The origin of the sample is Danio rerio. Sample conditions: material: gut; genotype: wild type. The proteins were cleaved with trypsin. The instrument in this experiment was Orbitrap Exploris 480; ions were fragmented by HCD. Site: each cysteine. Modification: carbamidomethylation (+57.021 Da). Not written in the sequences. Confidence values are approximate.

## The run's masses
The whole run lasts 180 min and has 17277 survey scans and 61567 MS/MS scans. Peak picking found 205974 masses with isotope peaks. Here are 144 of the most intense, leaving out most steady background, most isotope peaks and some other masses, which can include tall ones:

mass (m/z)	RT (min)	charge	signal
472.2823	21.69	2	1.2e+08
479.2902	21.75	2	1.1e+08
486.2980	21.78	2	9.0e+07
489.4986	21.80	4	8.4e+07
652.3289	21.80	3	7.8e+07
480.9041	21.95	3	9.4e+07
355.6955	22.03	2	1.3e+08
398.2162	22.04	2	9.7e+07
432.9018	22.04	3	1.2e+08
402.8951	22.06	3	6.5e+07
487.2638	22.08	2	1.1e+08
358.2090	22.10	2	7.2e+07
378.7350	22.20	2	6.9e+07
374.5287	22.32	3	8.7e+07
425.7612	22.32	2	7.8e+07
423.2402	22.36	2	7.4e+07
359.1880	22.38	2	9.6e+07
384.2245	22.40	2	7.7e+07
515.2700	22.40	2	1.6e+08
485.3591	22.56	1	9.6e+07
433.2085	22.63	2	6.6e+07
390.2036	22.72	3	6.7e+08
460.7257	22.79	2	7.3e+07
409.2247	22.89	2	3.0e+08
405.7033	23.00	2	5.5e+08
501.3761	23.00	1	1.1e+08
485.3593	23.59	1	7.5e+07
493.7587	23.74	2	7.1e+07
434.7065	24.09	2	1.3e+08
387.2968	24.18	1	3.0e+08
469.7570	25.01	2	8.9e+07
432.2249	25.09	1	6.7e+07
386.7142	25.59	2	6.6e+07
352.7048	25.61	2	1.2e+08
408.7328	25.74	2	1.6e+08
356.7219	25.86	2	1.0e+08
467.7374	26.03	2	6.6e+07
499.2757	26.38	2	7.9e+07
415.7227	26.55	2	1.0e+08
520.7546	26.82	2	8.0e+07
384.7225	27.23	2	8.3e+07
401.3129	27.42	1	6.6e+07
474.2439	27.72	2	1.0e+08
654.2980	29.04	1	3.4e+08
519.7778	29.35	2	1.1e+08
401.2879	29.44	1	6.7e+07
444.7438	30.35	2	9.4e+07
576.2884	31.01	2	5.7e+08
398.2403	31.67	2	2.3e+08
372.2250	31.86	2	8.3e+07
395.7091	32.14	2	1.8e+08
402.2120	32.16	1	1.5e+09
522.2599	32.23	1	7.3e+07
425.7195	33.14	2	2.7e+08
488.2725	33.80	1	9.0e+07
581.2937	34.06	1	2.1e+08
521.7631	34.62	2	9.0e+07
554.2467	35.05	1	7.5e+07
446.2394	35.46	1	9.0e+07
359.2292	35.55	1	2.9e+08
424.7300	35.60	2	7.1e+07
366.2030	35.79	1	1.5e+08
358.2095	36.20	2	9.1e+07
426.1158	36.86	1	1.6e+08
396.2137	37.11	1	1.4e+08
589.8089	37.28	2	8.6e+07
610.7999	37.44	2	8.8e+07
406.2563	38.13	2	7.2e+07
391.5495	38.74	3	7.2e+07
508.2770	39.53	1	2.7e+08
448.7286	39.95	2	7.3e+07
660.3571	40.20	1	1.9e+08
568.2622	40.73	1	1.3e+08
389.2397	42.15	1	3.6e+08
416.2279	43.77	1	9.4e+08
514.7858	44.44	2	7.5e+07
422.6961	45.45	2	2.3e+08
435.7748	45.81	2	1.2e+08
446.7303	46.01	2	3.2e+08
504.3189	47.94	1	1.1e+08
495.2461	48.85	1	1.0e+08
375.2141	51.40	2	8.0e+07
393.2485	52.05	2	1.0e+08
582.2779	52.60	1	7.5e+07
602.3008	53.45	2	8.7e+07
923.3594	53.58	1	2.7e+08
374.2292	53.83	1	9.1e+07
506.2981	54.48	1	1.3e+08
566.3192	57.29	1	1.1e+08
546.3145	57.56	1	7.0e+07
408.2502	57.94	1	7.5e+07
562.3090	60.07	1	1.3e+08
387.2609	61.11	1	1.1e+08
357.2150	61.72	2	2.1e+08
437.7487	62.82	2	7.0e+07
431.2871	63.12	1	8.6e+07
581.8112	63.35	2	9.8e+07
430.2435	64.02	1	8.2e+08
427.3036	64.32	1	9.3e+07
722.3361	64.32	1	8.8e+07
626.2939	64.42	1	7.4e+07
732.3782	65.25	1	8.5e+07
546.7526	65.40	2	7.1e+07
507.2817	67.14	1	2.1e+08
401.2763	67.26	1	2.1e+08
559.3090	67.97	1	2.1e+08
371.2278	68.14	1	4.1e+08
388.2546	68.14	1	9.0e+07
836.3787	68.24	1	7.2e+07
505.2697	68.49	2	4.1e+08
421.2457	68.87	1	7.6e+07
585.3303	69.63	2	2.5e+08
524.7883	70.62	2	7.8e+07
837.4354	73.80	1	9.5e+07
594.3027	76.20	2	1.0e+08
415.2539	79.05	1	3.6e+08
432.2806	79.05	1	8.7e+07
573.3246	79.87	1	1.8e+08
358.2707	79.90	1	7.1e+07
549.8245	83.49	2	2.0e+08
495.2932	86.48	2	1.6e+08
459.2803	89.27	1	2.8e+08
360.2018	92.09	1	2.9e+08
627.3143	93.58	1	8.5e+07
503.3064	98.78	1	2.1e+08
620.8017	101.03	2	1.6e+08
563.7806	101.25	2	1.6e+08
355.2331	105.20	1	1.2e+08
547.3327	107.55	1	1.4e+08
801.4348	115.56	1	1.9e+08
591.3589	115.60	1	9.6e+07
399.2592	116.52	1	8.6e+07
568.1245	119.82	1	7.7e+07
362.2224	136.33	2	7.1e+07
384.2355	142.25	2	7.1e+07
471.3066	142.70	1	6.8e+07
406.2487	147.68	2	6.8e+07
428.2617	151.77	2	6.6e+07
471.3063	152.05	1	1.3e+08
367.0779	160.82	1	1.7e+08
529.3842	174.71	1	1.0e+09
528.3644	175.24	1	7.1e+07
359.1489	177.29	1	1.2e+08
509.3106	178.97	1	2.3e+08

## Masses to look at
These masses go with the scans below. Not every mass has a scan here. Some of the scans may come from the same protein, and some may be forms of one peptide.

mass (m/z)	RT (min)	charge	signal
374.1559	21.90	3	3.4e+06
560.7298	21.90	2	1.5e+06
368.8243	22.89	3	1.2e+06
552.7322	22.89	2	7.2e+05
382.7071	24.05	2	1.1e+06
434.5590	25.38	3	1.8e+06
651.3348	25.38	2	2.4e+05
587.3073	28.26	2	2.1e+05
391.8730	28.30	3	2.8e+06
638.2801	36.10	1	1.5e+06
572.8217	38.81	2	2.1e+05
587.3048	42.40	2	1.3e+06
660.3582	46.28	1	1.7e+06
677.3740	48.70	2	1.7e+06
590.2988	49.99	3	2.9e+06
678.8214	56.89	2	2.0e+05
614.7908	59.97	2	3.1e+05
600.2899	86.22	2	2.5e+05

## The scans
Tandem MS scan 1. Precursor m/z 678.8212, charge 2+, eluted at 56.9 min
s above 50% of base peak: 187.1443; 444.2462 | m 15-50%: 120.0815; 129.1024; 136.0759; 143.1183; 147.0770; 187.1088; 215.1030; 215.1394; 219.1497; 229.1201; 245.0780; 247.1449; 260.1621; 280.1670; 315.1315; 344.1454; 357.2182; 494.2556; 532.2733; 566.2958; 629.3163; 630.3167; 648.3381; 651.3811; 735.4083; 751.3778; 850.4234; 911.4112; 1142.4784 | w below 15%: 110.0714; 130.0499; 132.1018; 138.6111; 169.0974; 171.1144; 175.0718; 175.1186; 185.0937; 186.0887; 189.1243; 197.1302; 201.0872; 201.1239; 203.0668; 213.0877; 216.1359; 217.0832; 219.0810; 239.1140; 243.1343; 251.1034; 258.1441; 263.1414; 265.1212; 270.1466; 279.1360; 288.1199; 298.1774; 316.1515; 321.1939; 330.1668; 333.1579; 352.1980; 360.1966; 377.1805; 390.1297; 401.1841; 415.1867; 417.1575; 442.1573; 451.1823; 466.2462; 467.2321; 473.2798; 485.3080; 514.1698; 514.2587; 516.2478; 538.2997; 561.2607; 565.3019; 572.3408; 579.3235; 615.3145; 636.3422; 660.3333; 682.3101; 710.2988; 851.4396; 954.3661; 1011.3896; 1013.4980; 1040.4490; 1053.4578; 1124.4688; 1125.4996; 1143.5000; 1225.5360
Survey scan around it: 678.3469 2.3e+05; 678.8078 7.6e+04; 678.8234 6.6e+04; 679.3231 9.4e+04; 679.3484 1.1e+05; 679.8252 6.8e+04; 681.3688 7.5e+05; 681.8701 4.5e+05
Fragment matches: 147.0770 y1 +Q, 260.1621 y2 +L, 357.2182 y3 +P, 485.3080 y4 +K, 572.3408 y5 +S, 735.4083 y6 +Y, 850.4234 y7 +D, 1013.4980 y8 +Y, 215.1030 b2 +VD, 344.1454 b3 +E, 130.0499 y1-NH3, 243.1343 y2-NH3, 1125.4996 y9-NH3, 187.1088 a2, 316.1515 a3, 136.0759 imm(Y)
Best candidate: VDEYDYSKPLQ
Assignment confidence: 0.99

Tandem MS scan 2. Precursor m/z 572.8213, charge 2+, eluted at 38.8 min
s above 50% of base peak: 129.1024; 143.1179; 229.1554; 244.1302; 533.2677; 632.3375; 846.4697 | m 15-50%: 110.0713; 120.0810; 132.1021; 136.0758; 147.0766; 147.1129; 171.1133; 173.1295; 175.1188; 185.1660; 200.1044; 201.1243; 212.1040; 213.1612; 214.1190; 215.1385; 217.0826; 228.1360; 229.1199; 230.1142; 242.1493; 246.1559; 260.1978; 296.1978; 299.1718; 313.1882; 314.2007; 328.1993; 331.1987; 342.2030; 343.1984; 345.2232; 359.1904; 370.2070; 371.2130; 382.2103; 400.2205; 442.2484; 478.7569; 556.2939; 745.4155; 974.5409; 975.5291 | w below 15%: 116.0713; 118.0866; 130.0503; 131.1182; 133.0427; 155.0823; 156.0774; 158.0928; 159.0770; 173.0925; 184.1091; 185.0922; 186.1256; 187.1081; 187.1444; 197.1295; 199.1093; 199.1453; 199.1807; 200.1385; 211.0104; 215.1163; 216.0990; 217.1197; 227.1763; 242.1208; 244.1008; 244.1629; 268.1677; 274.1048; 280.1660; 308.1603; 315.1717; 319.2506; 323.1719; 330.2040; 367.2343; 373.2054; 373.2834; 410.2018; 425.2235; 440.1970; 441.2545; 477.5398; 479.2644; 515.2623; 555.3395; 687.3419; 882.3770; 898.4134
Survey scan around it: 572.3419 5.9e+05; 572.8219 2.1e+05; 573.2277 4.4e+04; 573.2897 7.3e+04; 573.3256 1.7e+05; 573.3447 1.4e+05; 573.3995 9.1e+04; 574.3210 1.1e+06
Fragment matches: 175.1188 y1 +R, 246.1559 y2 +A, 533.2677 y5 +SAE, 632.3375 y6 +V, 745.4155 y7 +I, 846.4697 y8 +T, 171.1133 b2 +AV, 299.1718 b3 +Q, 400.2205 b4 +T, 158.0928 y1-NH3, 515.2623 y5-H2O, 308.1603 y6-NH3^2, 478.7569 y9-H2O^2, 382.2103 b4-H2O, 143.1179 a2, 343.1984 internal QTI
Best candidate: AVQTIVSAEAR
Assignment confidence: 0.99

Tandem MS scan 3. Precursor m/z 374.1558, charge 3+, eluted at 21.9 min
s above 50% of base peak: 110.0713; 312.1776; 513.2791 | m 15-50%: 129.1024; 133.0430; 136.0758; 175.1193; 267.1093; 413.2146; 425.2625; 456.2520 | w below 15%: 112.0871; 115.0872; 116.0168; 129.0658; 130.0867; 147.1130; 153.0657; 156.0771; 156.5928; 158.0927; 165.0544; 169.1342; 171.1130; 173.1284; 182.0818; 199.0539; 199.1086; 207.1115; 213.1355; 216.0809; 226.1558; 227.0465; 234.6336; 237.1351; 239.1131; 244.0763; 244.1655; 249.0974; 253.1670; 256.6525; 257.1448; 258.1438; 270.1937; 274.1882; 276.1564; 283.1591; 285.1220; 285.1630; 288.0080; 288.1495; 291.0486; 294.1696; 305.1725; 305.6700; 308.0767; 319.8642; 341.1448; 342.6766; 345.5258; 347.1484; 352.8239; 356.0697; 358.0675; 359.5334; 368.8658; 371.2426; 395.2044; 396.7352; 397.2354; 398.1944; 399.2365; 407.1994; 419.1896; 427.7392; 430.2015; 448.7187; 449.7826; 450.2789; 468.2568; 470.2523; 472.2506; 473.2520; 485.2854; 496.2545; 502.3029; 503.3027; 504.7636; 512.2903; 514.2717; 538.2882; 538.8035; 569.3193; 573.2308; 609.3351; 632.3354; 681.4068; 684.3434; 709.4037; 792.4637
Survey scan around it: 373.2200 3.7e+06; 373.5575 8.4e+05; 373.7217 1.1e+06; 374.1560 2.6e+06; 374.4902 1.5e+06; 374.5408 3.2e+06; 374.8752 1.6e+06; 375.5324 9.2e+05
Fragment matches: 175.1193 y1 +R, 312.1776 y2 +H, 156.5928 y2^2, 425.2625 y3 +I, 213.1355 y3^2, 512.2903 y4 +S, 256.6525 y4^2, 569.3193 y5 +G, 285.1630 y5^2, 684.3434 y6 +D, 342.6766 y6^2, 407.1994 y7^2 +E, 308.0767 b2 +CM[Oxidation], 158.0927 y1-NH3, 294.1696 y2-H2O, 276.1564 y5-H2O^2, 398.1944 y7-H2O^2, 244.0763 b2-CH4SO, 133.0430 a1, 352.8239 parent-CH4SO^3, 258.1438 internal GSI, 395.2044 internal GSIH, 110.0713 imm(H), 112.0871 imm(R-NH3)
Best candidate: CM[Oxidation]EDGSIHR
Assignment confidence: 0.99

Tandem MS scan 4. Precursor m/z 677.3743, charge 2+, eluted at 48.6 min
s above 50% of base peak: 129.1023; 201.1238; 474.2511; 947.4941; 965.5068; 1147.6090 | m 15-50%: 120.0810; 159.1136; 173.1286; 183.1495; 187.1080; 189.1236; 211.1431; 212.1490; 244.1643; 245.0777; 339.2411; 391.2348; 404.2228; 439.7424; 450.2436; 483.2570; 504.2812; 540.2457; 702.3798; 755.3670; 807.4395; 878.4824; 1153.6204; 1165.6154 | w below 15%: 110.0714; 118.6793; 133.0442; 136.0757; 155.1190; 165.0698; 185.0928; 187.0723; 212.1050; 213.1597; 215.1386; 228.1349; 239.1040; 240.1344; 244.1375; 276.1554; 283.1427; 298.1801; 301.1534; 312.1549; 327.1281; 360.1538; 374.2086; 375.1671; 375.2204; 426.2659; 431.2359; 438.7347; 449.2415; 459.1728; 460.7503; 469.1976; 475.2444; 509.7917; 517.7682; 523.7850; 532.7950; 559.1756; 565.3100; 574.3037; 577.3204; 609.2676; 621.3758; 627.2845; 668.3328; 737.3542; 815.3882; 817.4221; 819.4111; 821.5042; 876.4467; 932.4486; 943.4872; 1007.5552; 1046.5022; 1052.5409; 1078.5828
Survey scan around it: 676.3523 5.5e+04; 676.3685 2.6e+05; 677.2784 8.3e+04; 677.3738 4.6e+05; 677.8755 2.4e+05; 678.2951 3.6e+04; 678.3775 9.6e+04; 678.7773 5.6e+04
Fragment matches: 189.1236 y2 +VA, 276.1554 y3 +S, 815.3882 y9, 943.4872 y10 +K, 1153.6204 y12 +PL, 577.3204 y12^2, 201.1238 b2 +LS, 298.1801 b3 +P, 821.5042 b8, 1007.5552 b10 +GE, 504.2812 b10^2, 1078.5828 b11 +A, 1165.6154 b12 +S, 1147.6090 b12-H2O, 574.3037 b12-H2O^2, 173.1286 a2, 283.1427 internal PNA, 339.2411 internal PLK, 540.2457 internal PNAGEA, 621.3758 internal PLKPNA
Best candidate: LSPLKPNAGEASVA
Assignment confidence: 0.99

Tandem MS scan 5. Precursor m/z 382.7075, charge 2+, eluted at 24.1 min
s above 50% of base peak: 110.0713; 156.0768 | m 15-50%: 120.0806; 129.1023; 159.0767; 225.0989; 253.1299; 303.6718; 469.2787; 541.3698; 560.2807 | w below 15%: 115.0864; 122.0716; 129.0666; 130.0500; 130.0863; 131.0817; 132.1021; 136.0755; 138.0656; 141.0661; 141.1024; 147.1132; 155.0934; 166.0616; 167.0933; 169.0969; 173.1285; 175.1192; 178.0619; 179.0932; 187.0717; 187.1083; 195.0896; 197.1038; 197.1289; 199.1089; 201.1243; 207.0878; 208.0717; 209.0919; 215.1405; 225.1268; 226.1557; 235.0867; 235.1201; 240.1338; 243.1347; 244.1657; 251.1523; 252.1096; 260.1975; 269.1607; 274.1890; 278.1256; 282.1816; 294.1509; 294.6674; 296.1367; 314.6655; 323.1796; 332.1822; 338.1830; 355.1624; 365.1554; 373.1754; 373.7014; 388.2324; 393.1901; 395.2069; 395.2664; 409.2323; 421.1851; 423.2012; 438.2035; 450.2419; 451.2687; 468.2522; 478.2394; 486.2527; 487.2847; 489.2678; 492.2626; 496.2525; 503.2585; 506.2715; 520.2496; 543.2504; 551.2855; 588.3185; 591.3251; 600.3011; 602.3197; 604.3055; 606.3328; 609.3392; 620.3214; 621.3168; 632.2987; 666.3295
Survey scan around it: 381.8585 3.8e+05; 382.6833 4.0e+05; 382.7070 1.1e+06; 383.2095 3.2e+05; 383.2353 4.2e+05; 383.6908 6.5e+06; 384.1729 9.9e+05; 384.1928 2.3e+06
Fragment matches: 156.0768 y1 +H, 269.1607 y2 +L, 469.2787 y4 +SL, 606.3328 y5 +H, 303.6718 y5^2, 332.1822 y6^2 +G, 159.0767 b2 +TG, 296.1367 b3 +H, 496.2525 b5 +SL, 609.3392 b6 +L, 138.0656 y1-H2O, 251.1523 y2-H2O, 451.2687 y4-H2O, 588.3185 y5-H2O, 294.6674 y5-H2O^2, 323.1796 y6-H2O^2, 141.0661 b2-H2O, 278.1256 b3-H2O, 365.1554 b4-H2O, 478.2394 b5-H2O, 591.3251 b6-H2O, 131.0817 a2, 373.7014 parent-H2O^2, 167.0933 internal GH-CO, 173.1285 internal SL-CO, 195.0896 internal GH, 197.1038 internal HS-CO, 201.1243 internal SL, 207.0878 internal HS-H2O, 225.0989 internal HS, 338.1830 internal HSL, 395.2069 internal GHSL, 110.0713 imm(H)
Best candidate: TGHSLLH
Assignment confidence: 0.95

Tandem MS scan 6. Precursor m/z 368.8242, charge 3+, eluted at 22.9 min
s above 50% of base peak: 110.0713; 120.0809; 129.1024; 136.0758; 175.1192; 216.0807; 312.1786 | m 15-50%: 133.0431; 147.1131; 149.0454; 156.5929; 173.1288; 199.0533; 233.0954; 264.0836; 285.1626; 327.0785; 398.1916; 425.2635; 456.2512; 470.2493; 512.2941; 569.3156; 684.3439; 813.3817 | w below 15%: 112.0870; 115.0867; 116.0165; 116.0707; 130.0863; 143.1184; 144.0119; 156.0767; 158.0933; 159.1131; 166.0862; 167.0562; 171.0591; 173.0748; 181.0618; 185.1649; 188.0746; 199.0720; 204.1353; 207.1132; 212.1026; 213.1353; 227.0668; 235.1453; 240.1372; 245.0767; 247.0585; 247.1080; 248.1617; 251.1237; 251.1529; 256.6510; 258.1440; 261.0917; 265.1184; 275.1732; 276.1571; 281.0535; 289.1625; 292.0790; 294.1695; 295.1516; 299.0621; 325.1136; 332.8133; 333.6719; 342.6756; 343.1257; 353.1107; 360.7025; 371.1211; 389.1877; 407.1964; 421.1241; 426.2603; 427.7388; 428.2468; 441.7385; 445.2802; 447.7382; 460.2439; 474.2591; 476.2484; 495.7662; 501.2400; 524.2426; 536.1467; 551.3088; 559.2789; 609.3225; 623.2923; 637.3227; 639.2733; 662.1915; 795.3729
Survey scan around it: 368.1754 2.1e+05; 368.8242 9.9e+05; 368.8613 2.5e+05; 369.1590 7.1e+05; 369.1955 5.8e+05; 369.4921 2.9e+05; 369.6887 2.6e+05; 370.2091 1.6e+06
Compared with scan 3, this peptide measures about 15.99 Da lighter. The peaks in common include scan 3's y3^2, y4, y4^2, y5, y5^2, y6, y6^2 and y7^2. Shifted by that mass: scan 3's b2 to 292.0790.
Fragment matches: 175.1192 y1 +R, 312.1786 y2 +H, 156.5929 y2^2, 425.2635 y3 +I, 213.1353 y3^2, 512.2941 y4 +S, 256.6510 y4^2, 569.3156 y5 +G, 285.1626 y5^2, 684.3439 y6 +D, 342.6756 y6^2, 813.3817 y7 +E, 407.1964 y7^2, 292.0790 b2 +CM, 421.1241 b3 +E, 536.1467 b4 +D, 158.0933 y1-NH3, 294.1695 y2-H2O, 295.1516 y2-NH3, 551.3088 y5-H2O, 276.1571 y5-H2O^2, 333.6719 y6-H2O^2, 795.3729 y7-H2O, 398.1916 y7-H2O^2, 662.1915 b6-H2O, 133.0431 a1, 264.0836 a2, 227.0668 internal ED-H2O, 233.0954 internal ME-CO, 240.1372 internal GSI-H2O, 245.0767 internal ED, 251.1529 internal IH, 258.1440 internal GSI, 261.0917 internal ME, 110.0713 imm(H), 112.0870 imm(R-NH3)
Best candidate: CMEDGSIHR
Assignment confidence: 0.99

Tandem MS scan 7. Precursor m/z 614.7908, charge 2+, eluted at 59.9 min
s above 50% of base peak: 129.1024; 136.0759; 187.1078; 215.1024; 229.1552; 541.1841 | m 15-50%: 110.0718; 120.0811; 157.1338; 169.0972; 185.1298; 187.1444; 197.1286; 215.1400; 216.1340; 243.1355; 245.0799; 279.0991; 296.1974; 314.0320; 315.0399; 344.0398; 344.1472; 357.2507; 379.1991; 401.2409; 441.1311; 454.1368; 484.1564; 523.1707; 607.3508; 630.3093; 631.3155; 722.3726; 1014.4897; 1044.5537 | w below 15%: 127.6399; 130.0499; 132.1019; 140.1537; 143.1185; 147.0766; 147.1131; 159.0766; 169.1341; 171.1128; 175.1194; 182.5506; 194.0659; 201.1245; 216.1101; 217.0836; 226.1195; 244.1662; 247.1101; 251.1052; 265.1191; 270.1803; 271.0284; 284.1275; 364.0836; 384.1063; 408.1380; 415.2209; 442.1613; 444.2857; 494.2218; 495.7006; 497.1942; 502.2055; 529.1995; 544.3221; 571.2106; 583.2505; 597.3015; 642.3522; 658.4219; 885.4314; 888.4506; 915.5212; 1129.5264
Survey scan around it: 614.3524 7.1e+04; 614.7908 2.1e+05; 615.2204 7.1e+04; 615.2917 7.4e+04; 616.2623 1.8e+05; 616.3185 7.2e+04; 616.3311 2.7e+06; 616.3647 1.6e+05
Relative to scan 1, the neutral mass is about 128.06 Da lighter. Recurring here: scan 1's b2 and b3. Moved by the same mass: scan 1's y2 to 132.1019 (y1 here), y3 to 229.1552 (y2 here), y4 to 357.2507 (y3 here), y5 to 444.2857 (y4 here), y6 to 607.3508 (y5 here).
Fragment matches: 132.1019 y1 +L, 229.1552 y2 +P, 357.2507 y3 +K, 444.2857 y4 +S, 607.3508 y5 +Y, 722.3726 y6 +D, 885.4314 y7 +Y, 1014.4897 y8 +E, 1129.5264 y9 +D, 215.1024 b2 +VD, 344.1472 b3 +E, 187.1078 a2, 379.1991 internal YSK, 408.1380 internal DEY, 442.1613 internal YDY, 523.1707 internal DEYD, 136.0759 imm(Y)
Best candidate: VDEYDYSKPL
Assignment confidence: 0.99

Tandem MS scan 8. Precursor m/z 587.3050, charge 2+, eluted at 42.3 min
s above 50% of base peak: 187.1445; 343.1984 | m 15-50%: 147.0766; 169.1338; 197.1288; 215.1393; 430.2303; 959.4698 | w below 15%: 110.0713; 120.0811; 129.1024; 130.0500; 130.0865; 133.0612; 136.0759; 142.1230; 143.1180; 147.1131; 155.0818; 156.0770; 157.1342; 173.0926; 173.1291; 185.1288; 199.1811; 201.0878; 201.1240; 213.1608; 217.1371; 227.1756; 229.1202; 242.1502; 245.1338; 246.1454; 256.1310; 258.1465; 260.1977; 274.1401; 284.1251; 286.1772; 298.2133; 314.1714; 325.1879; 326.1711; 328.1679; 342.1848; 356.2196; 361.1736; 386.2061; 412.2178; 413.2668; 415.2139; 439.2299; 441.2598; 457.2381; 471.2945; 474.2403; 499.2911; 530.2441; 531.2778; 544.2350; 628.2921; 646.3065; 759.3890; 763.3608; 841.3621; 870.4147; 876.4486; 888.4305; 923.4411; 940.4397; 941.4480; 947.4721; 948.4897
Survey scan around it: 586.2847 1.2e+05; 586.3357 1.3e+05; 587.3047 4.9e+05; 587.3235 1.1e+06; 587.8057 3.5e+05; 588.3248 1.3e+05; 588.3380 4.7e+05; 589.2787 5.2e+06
Fragment matches: 147.1131 y1 +K, 430.2303 y4 +PGE, 531.2778 y5 +T, 646.3065 y6 +D, 759.3890 y7 +I, 888.4305 y8 +E, 959.4698 y9 +A, 215.1393 b2 +TI, 286.1772 b3 +A, 129.1024 y1-H2O, 130.0865 y1-NH3, 258.1465 y2-H2O, 412.2178 y4-H2O, 628.2921 y6-H2O, 870.4147 y8-H2O, 197.1288 b2-H2O, 187.1445 a2, 256.1310 internal TPG, 284.1251 internal PGE, 314.1714 internal IAE
Best candidate: TIAEIDTPGEK
Assignment confidence: 0.99

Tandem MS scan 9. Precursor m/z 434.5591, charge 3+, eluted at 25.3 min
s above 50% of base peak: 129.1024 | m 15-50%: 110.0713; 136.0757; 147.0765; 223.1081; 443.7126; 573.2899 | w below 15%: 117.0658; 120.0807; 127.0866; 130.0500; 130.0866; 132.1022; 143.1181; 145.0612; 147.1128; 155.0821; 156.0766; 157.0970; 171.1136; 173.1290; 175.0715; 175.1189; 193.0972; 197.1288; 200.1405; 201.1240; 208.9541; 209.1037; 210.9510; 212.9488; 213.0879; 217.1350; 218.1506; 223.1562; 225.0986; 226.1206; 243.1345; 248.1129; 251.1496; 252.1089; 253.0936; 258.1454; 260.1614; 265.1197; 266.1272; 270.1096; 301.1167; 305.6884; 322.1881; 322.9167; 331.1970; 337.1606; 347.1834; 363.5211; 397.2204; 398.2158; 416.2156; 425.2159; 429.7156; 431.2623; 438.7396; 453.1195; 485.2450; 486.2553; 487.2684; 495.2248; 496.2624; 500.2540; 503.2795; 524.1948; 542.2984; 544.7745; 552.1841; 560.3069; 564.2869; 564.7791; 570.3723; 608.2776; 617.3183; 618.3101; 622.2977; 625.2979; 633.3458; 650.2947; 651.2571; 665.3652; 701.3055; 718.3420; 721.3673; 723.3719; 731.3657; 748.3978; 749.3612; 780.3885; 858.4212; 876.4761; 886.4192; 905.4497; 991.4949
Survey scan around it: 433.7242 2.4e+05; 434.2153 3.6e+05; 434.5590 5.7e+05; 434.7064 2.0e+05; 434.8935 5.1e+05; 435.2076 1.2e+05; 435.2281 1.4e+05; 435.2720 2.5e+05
Fragment matches: 147.0765 y1 +Q, 260.1614 y2 +L, 397.2204 y3 +H, 633.3458 y5 +HV, 876.4761 y7 +KD, 438.7396 y7^2, 991.4949 y8 +D, 544.7745 y9^2 +P, 363.5211 y9^3, 573.2899 y10^2 +G, 157.0970 b2 +GV, 905.4497 b9, 130.0500 y1-NH3, 243.1345 y2-NH3, 564.2869 y10-H2O^2, 564.7791 y10-NH3^2, 129.1024 a2, 270.1096 internal GPD, 110.0713 imm(H)
Best candidate: GVGPDKDHVHLQ
Assignment confidence: 0.99

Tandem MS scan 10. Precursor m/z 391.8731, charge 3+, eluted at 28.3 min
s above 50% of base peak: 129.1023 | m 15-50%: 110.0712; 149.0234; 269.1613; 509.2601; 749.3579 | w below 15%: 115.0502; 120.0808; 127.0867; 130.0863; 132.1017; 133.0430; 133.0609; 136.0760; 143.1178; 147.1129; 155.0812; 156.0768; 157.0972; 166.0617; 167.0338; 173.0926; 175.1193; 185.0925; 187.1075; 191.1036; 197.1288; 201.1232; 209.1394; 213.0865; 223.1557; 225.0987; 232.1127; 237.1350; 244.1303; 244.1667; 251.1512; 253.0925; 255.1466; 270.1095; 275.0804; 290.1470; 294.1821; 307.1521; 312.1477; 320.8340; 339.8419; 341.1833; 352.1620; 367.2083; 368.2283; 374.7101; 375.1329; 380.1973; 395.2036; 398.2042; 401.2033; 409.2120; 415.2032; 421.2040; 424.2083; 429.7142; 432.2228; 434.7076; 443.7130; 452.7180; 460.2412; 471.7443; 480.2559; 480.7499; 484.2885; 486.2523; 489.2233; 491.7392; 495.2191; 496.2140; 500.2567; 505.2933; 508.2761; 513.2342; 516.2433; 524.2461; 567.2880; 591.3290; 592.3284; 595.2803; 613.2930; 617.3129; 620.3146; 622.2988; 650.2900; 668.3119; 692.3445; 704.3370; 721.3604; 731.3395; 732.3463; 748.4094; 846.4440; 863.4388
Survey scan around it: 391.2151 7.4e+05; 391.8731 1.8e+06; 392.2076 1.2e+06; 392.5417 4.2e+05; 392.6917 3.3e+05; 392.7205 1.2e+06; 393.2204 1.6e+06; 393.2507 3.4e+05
Relative to scan 9, the neutral mass is about 128.06 Da lighter. Shared peaks include scan 9's b2. Shifted by that mass, divided by the ion's charge: that scan's y2 to 132.1017 (y1 here), y3 to 269.1613 (y2 here), y5 to 505.2933 (y4 here), y7 to 748.4094 (y6 here), y7^2 to 374.7101 (y6^2 here).
Fragment matches: 132.1017 y1 +L, 269.1613 y2 +H, 368.2283 y3 +V, 505.2933 y4 +H, 620.3146 y5 +D, 748.4094 y6 +K, 374.7101 y6^2, 863.4388 y7 +D, 432.2228 y7^2, 480.7499 y8^2 +P, 320.8340 y8^3, 509.2601 y9^2 +G, 339.8419 y9^3, 157.0972 b2 +GV, 251.1512 y2-H2O, 471.7443 y8-H2O^2, 500.2567 y9-H2O^2, 129.1023 a2, 127.0867 internal GP-CO, 155.0812 internal GP, 185.0925 internal PD-CO, 209.1394 internal HV-CO, 213.0865 internal PD, 225.0987 internal DH-CO, 237.1350 internal HV, 244.1303 internal DK, 253.0925 internal DH, 270.1095 internal GPD, 341.1833 internal PDK, 352.1620 internal DHV, 398.2042 internal GPDK, 480.2559 internal KDHV, 489.2233 internal DHVH, 496.2140 internal DKDH, 110.0712 imm(H)
Best candidate: GVGPDKDHVHL
Assignment confidence: 0.99

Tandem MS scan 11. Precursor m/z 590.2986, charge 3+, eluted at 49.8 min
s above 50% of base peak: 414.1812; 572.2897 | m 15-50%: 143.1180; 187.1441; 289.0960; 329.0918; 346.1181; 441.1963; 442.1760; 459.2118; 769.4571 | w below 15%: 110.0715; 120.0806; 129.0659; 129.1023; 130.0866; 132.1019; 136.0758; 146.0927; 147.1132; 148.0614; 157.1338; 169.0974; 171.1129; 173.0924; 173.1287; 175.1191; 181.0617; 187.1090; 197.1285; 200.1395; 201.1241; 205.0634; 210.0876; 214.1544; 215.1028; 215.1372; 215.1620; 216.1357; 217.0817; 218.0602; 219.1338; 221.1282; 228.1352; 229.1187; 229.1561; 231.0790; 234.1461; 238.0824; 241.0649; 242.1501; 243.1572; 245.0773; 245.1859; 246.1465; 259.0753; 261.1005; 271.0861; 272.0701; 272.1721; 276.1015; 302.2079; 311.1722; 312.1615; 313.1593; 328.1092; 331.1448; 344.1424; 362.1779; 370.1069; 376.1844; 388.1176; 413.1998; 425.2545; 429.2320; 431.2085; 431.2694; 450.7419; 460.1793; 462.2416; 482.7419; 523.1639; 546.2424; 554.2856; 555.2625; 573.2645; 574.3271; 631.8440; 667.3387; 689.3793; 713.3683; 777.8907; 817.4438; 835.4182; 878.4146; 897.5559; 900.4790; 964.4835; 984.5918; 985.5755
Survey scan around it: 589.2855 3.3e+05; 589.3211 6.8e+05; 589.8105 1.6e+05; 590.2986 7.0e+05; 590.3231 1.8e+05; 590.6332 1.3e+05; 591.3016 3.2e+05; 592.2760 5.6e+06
Compared with scan 1, the neutral mass is about 412.25 Da heavier. Shared peaks include scan 1's b2 and b3. Shifted by that mass: scan 1's y3 to 769.4571 (y7 here), y4 to 897.5559 (y8 here), y5 to 984.5918 (y9 here).
Fragment matches: 147.1132 y1 +K, 431.2694 y4 +GQV, 216.1357 y4^2, 769.4571 y7 +PLQ, 897.5559 y8 +K, 984.5918 y9 +S, 574.3271 y10^2 +Y, 631.8440 y11^2 +D, 713.3683 y12^2 +Y, 777.8907 y13^2 +E, 835.4182 y14^2 +D, 215.1028 b2 +VD, 344.1424 b3 +E, 129.1023 y1-H2O, 130.0866 y1-NH3, 229.1561 y2-NH3, 187.1090 a2, 136.0758 imm(Y)
Best candidate: VDEYDYSKPLQGQVK
Assignment confidence: 0.90

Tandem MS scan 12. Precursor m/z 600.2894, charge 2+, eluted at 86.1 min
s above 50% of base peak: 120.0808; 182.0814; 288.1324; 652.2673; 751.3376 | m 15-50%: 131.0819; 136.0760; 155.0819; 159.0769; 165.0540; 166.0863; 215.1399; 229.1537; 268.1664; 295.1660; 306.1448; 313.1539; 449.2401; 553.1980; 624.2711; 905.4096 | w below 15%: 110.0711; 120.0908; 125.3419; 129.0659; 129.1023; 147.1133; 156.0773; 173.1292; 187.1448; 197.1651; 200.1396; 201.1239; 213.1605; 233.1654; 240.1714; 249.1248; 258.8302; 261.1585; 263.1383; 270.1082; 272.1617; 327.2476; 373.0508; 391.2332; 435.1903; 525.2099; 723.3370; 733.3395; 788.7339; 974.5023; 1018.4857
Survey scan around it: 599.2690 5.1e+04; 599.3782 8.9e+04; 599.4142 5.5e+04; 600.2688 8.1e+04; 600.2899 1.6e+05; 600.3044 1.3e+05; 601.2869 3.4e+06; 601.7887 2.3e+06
Fragment matches: 182.0814 y1 +Y, 295.1660 y2 +L, 449.2401 y4 +PG, 553.1980 b5, 652.2673 b6 +V, 751.3376 b7 +V, 905.4096 b9 +PG, 1018.4857 b10 +L, 624.2711 a6, 723.3370 a7, 268.1664 internal PGL, 110.0711 imm(H), 136.0760 imm(Y)
Best candidate: DGQDHVVPGLY
Assignment confidence: 0.99

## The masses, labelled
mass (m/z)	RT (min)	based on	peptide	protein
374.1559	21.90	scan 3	CM[Oxidation]EDGSIHR	sdha
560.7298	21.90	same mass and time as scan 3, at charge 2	CM[Oxidation]EDGSIHR	sdha
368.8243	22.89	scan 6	CMEDGSIHR	sdha
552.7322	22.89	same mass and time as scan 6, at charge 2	CMEDGSIHR	sdha
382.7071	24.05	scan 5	TGHSLLH	sdha
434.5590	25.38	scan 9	GVGPDKDHVHLQ	sdha
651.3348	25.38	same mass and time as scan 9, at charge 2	GVGPDKDHVHLQ	sdha
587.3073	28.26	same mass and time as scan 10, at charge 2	GVGPDKDHVHL	sdha
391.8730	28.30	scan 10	GVGPDKDHVHL	sdha
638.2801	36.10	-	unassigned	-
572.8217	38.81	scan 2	AVQTIVSAEAR	sdha
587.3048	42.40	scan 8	TIAEIDTPGEK	sdha
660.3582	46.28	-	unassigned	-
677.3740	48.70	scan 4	LSPLKPNAGEASVA	sdha
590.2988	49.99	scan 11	VDEYDYSKPLQGQVK	sdha
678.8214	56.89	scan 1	VDEYDYSKPLQ	sdha
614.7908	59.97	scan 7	VDEYDYSKPL	sdha
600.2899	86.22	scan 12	DGQDHVVPGLY	sdha

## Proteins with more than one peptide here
- Scans 1, 2, 3, 4, 5, 6, 7, 8, 9, 10, 11 and 12: 11 peptides of Succinate dehydrogenase [ubiquinone] flavoprotein subunit, mitochondrial (sdha, Q7ZVF3). These scans cover residues 193-199, 235-243, 353-364, 423-433, 467-491, 572-582 and 598-612 of its 661 residues.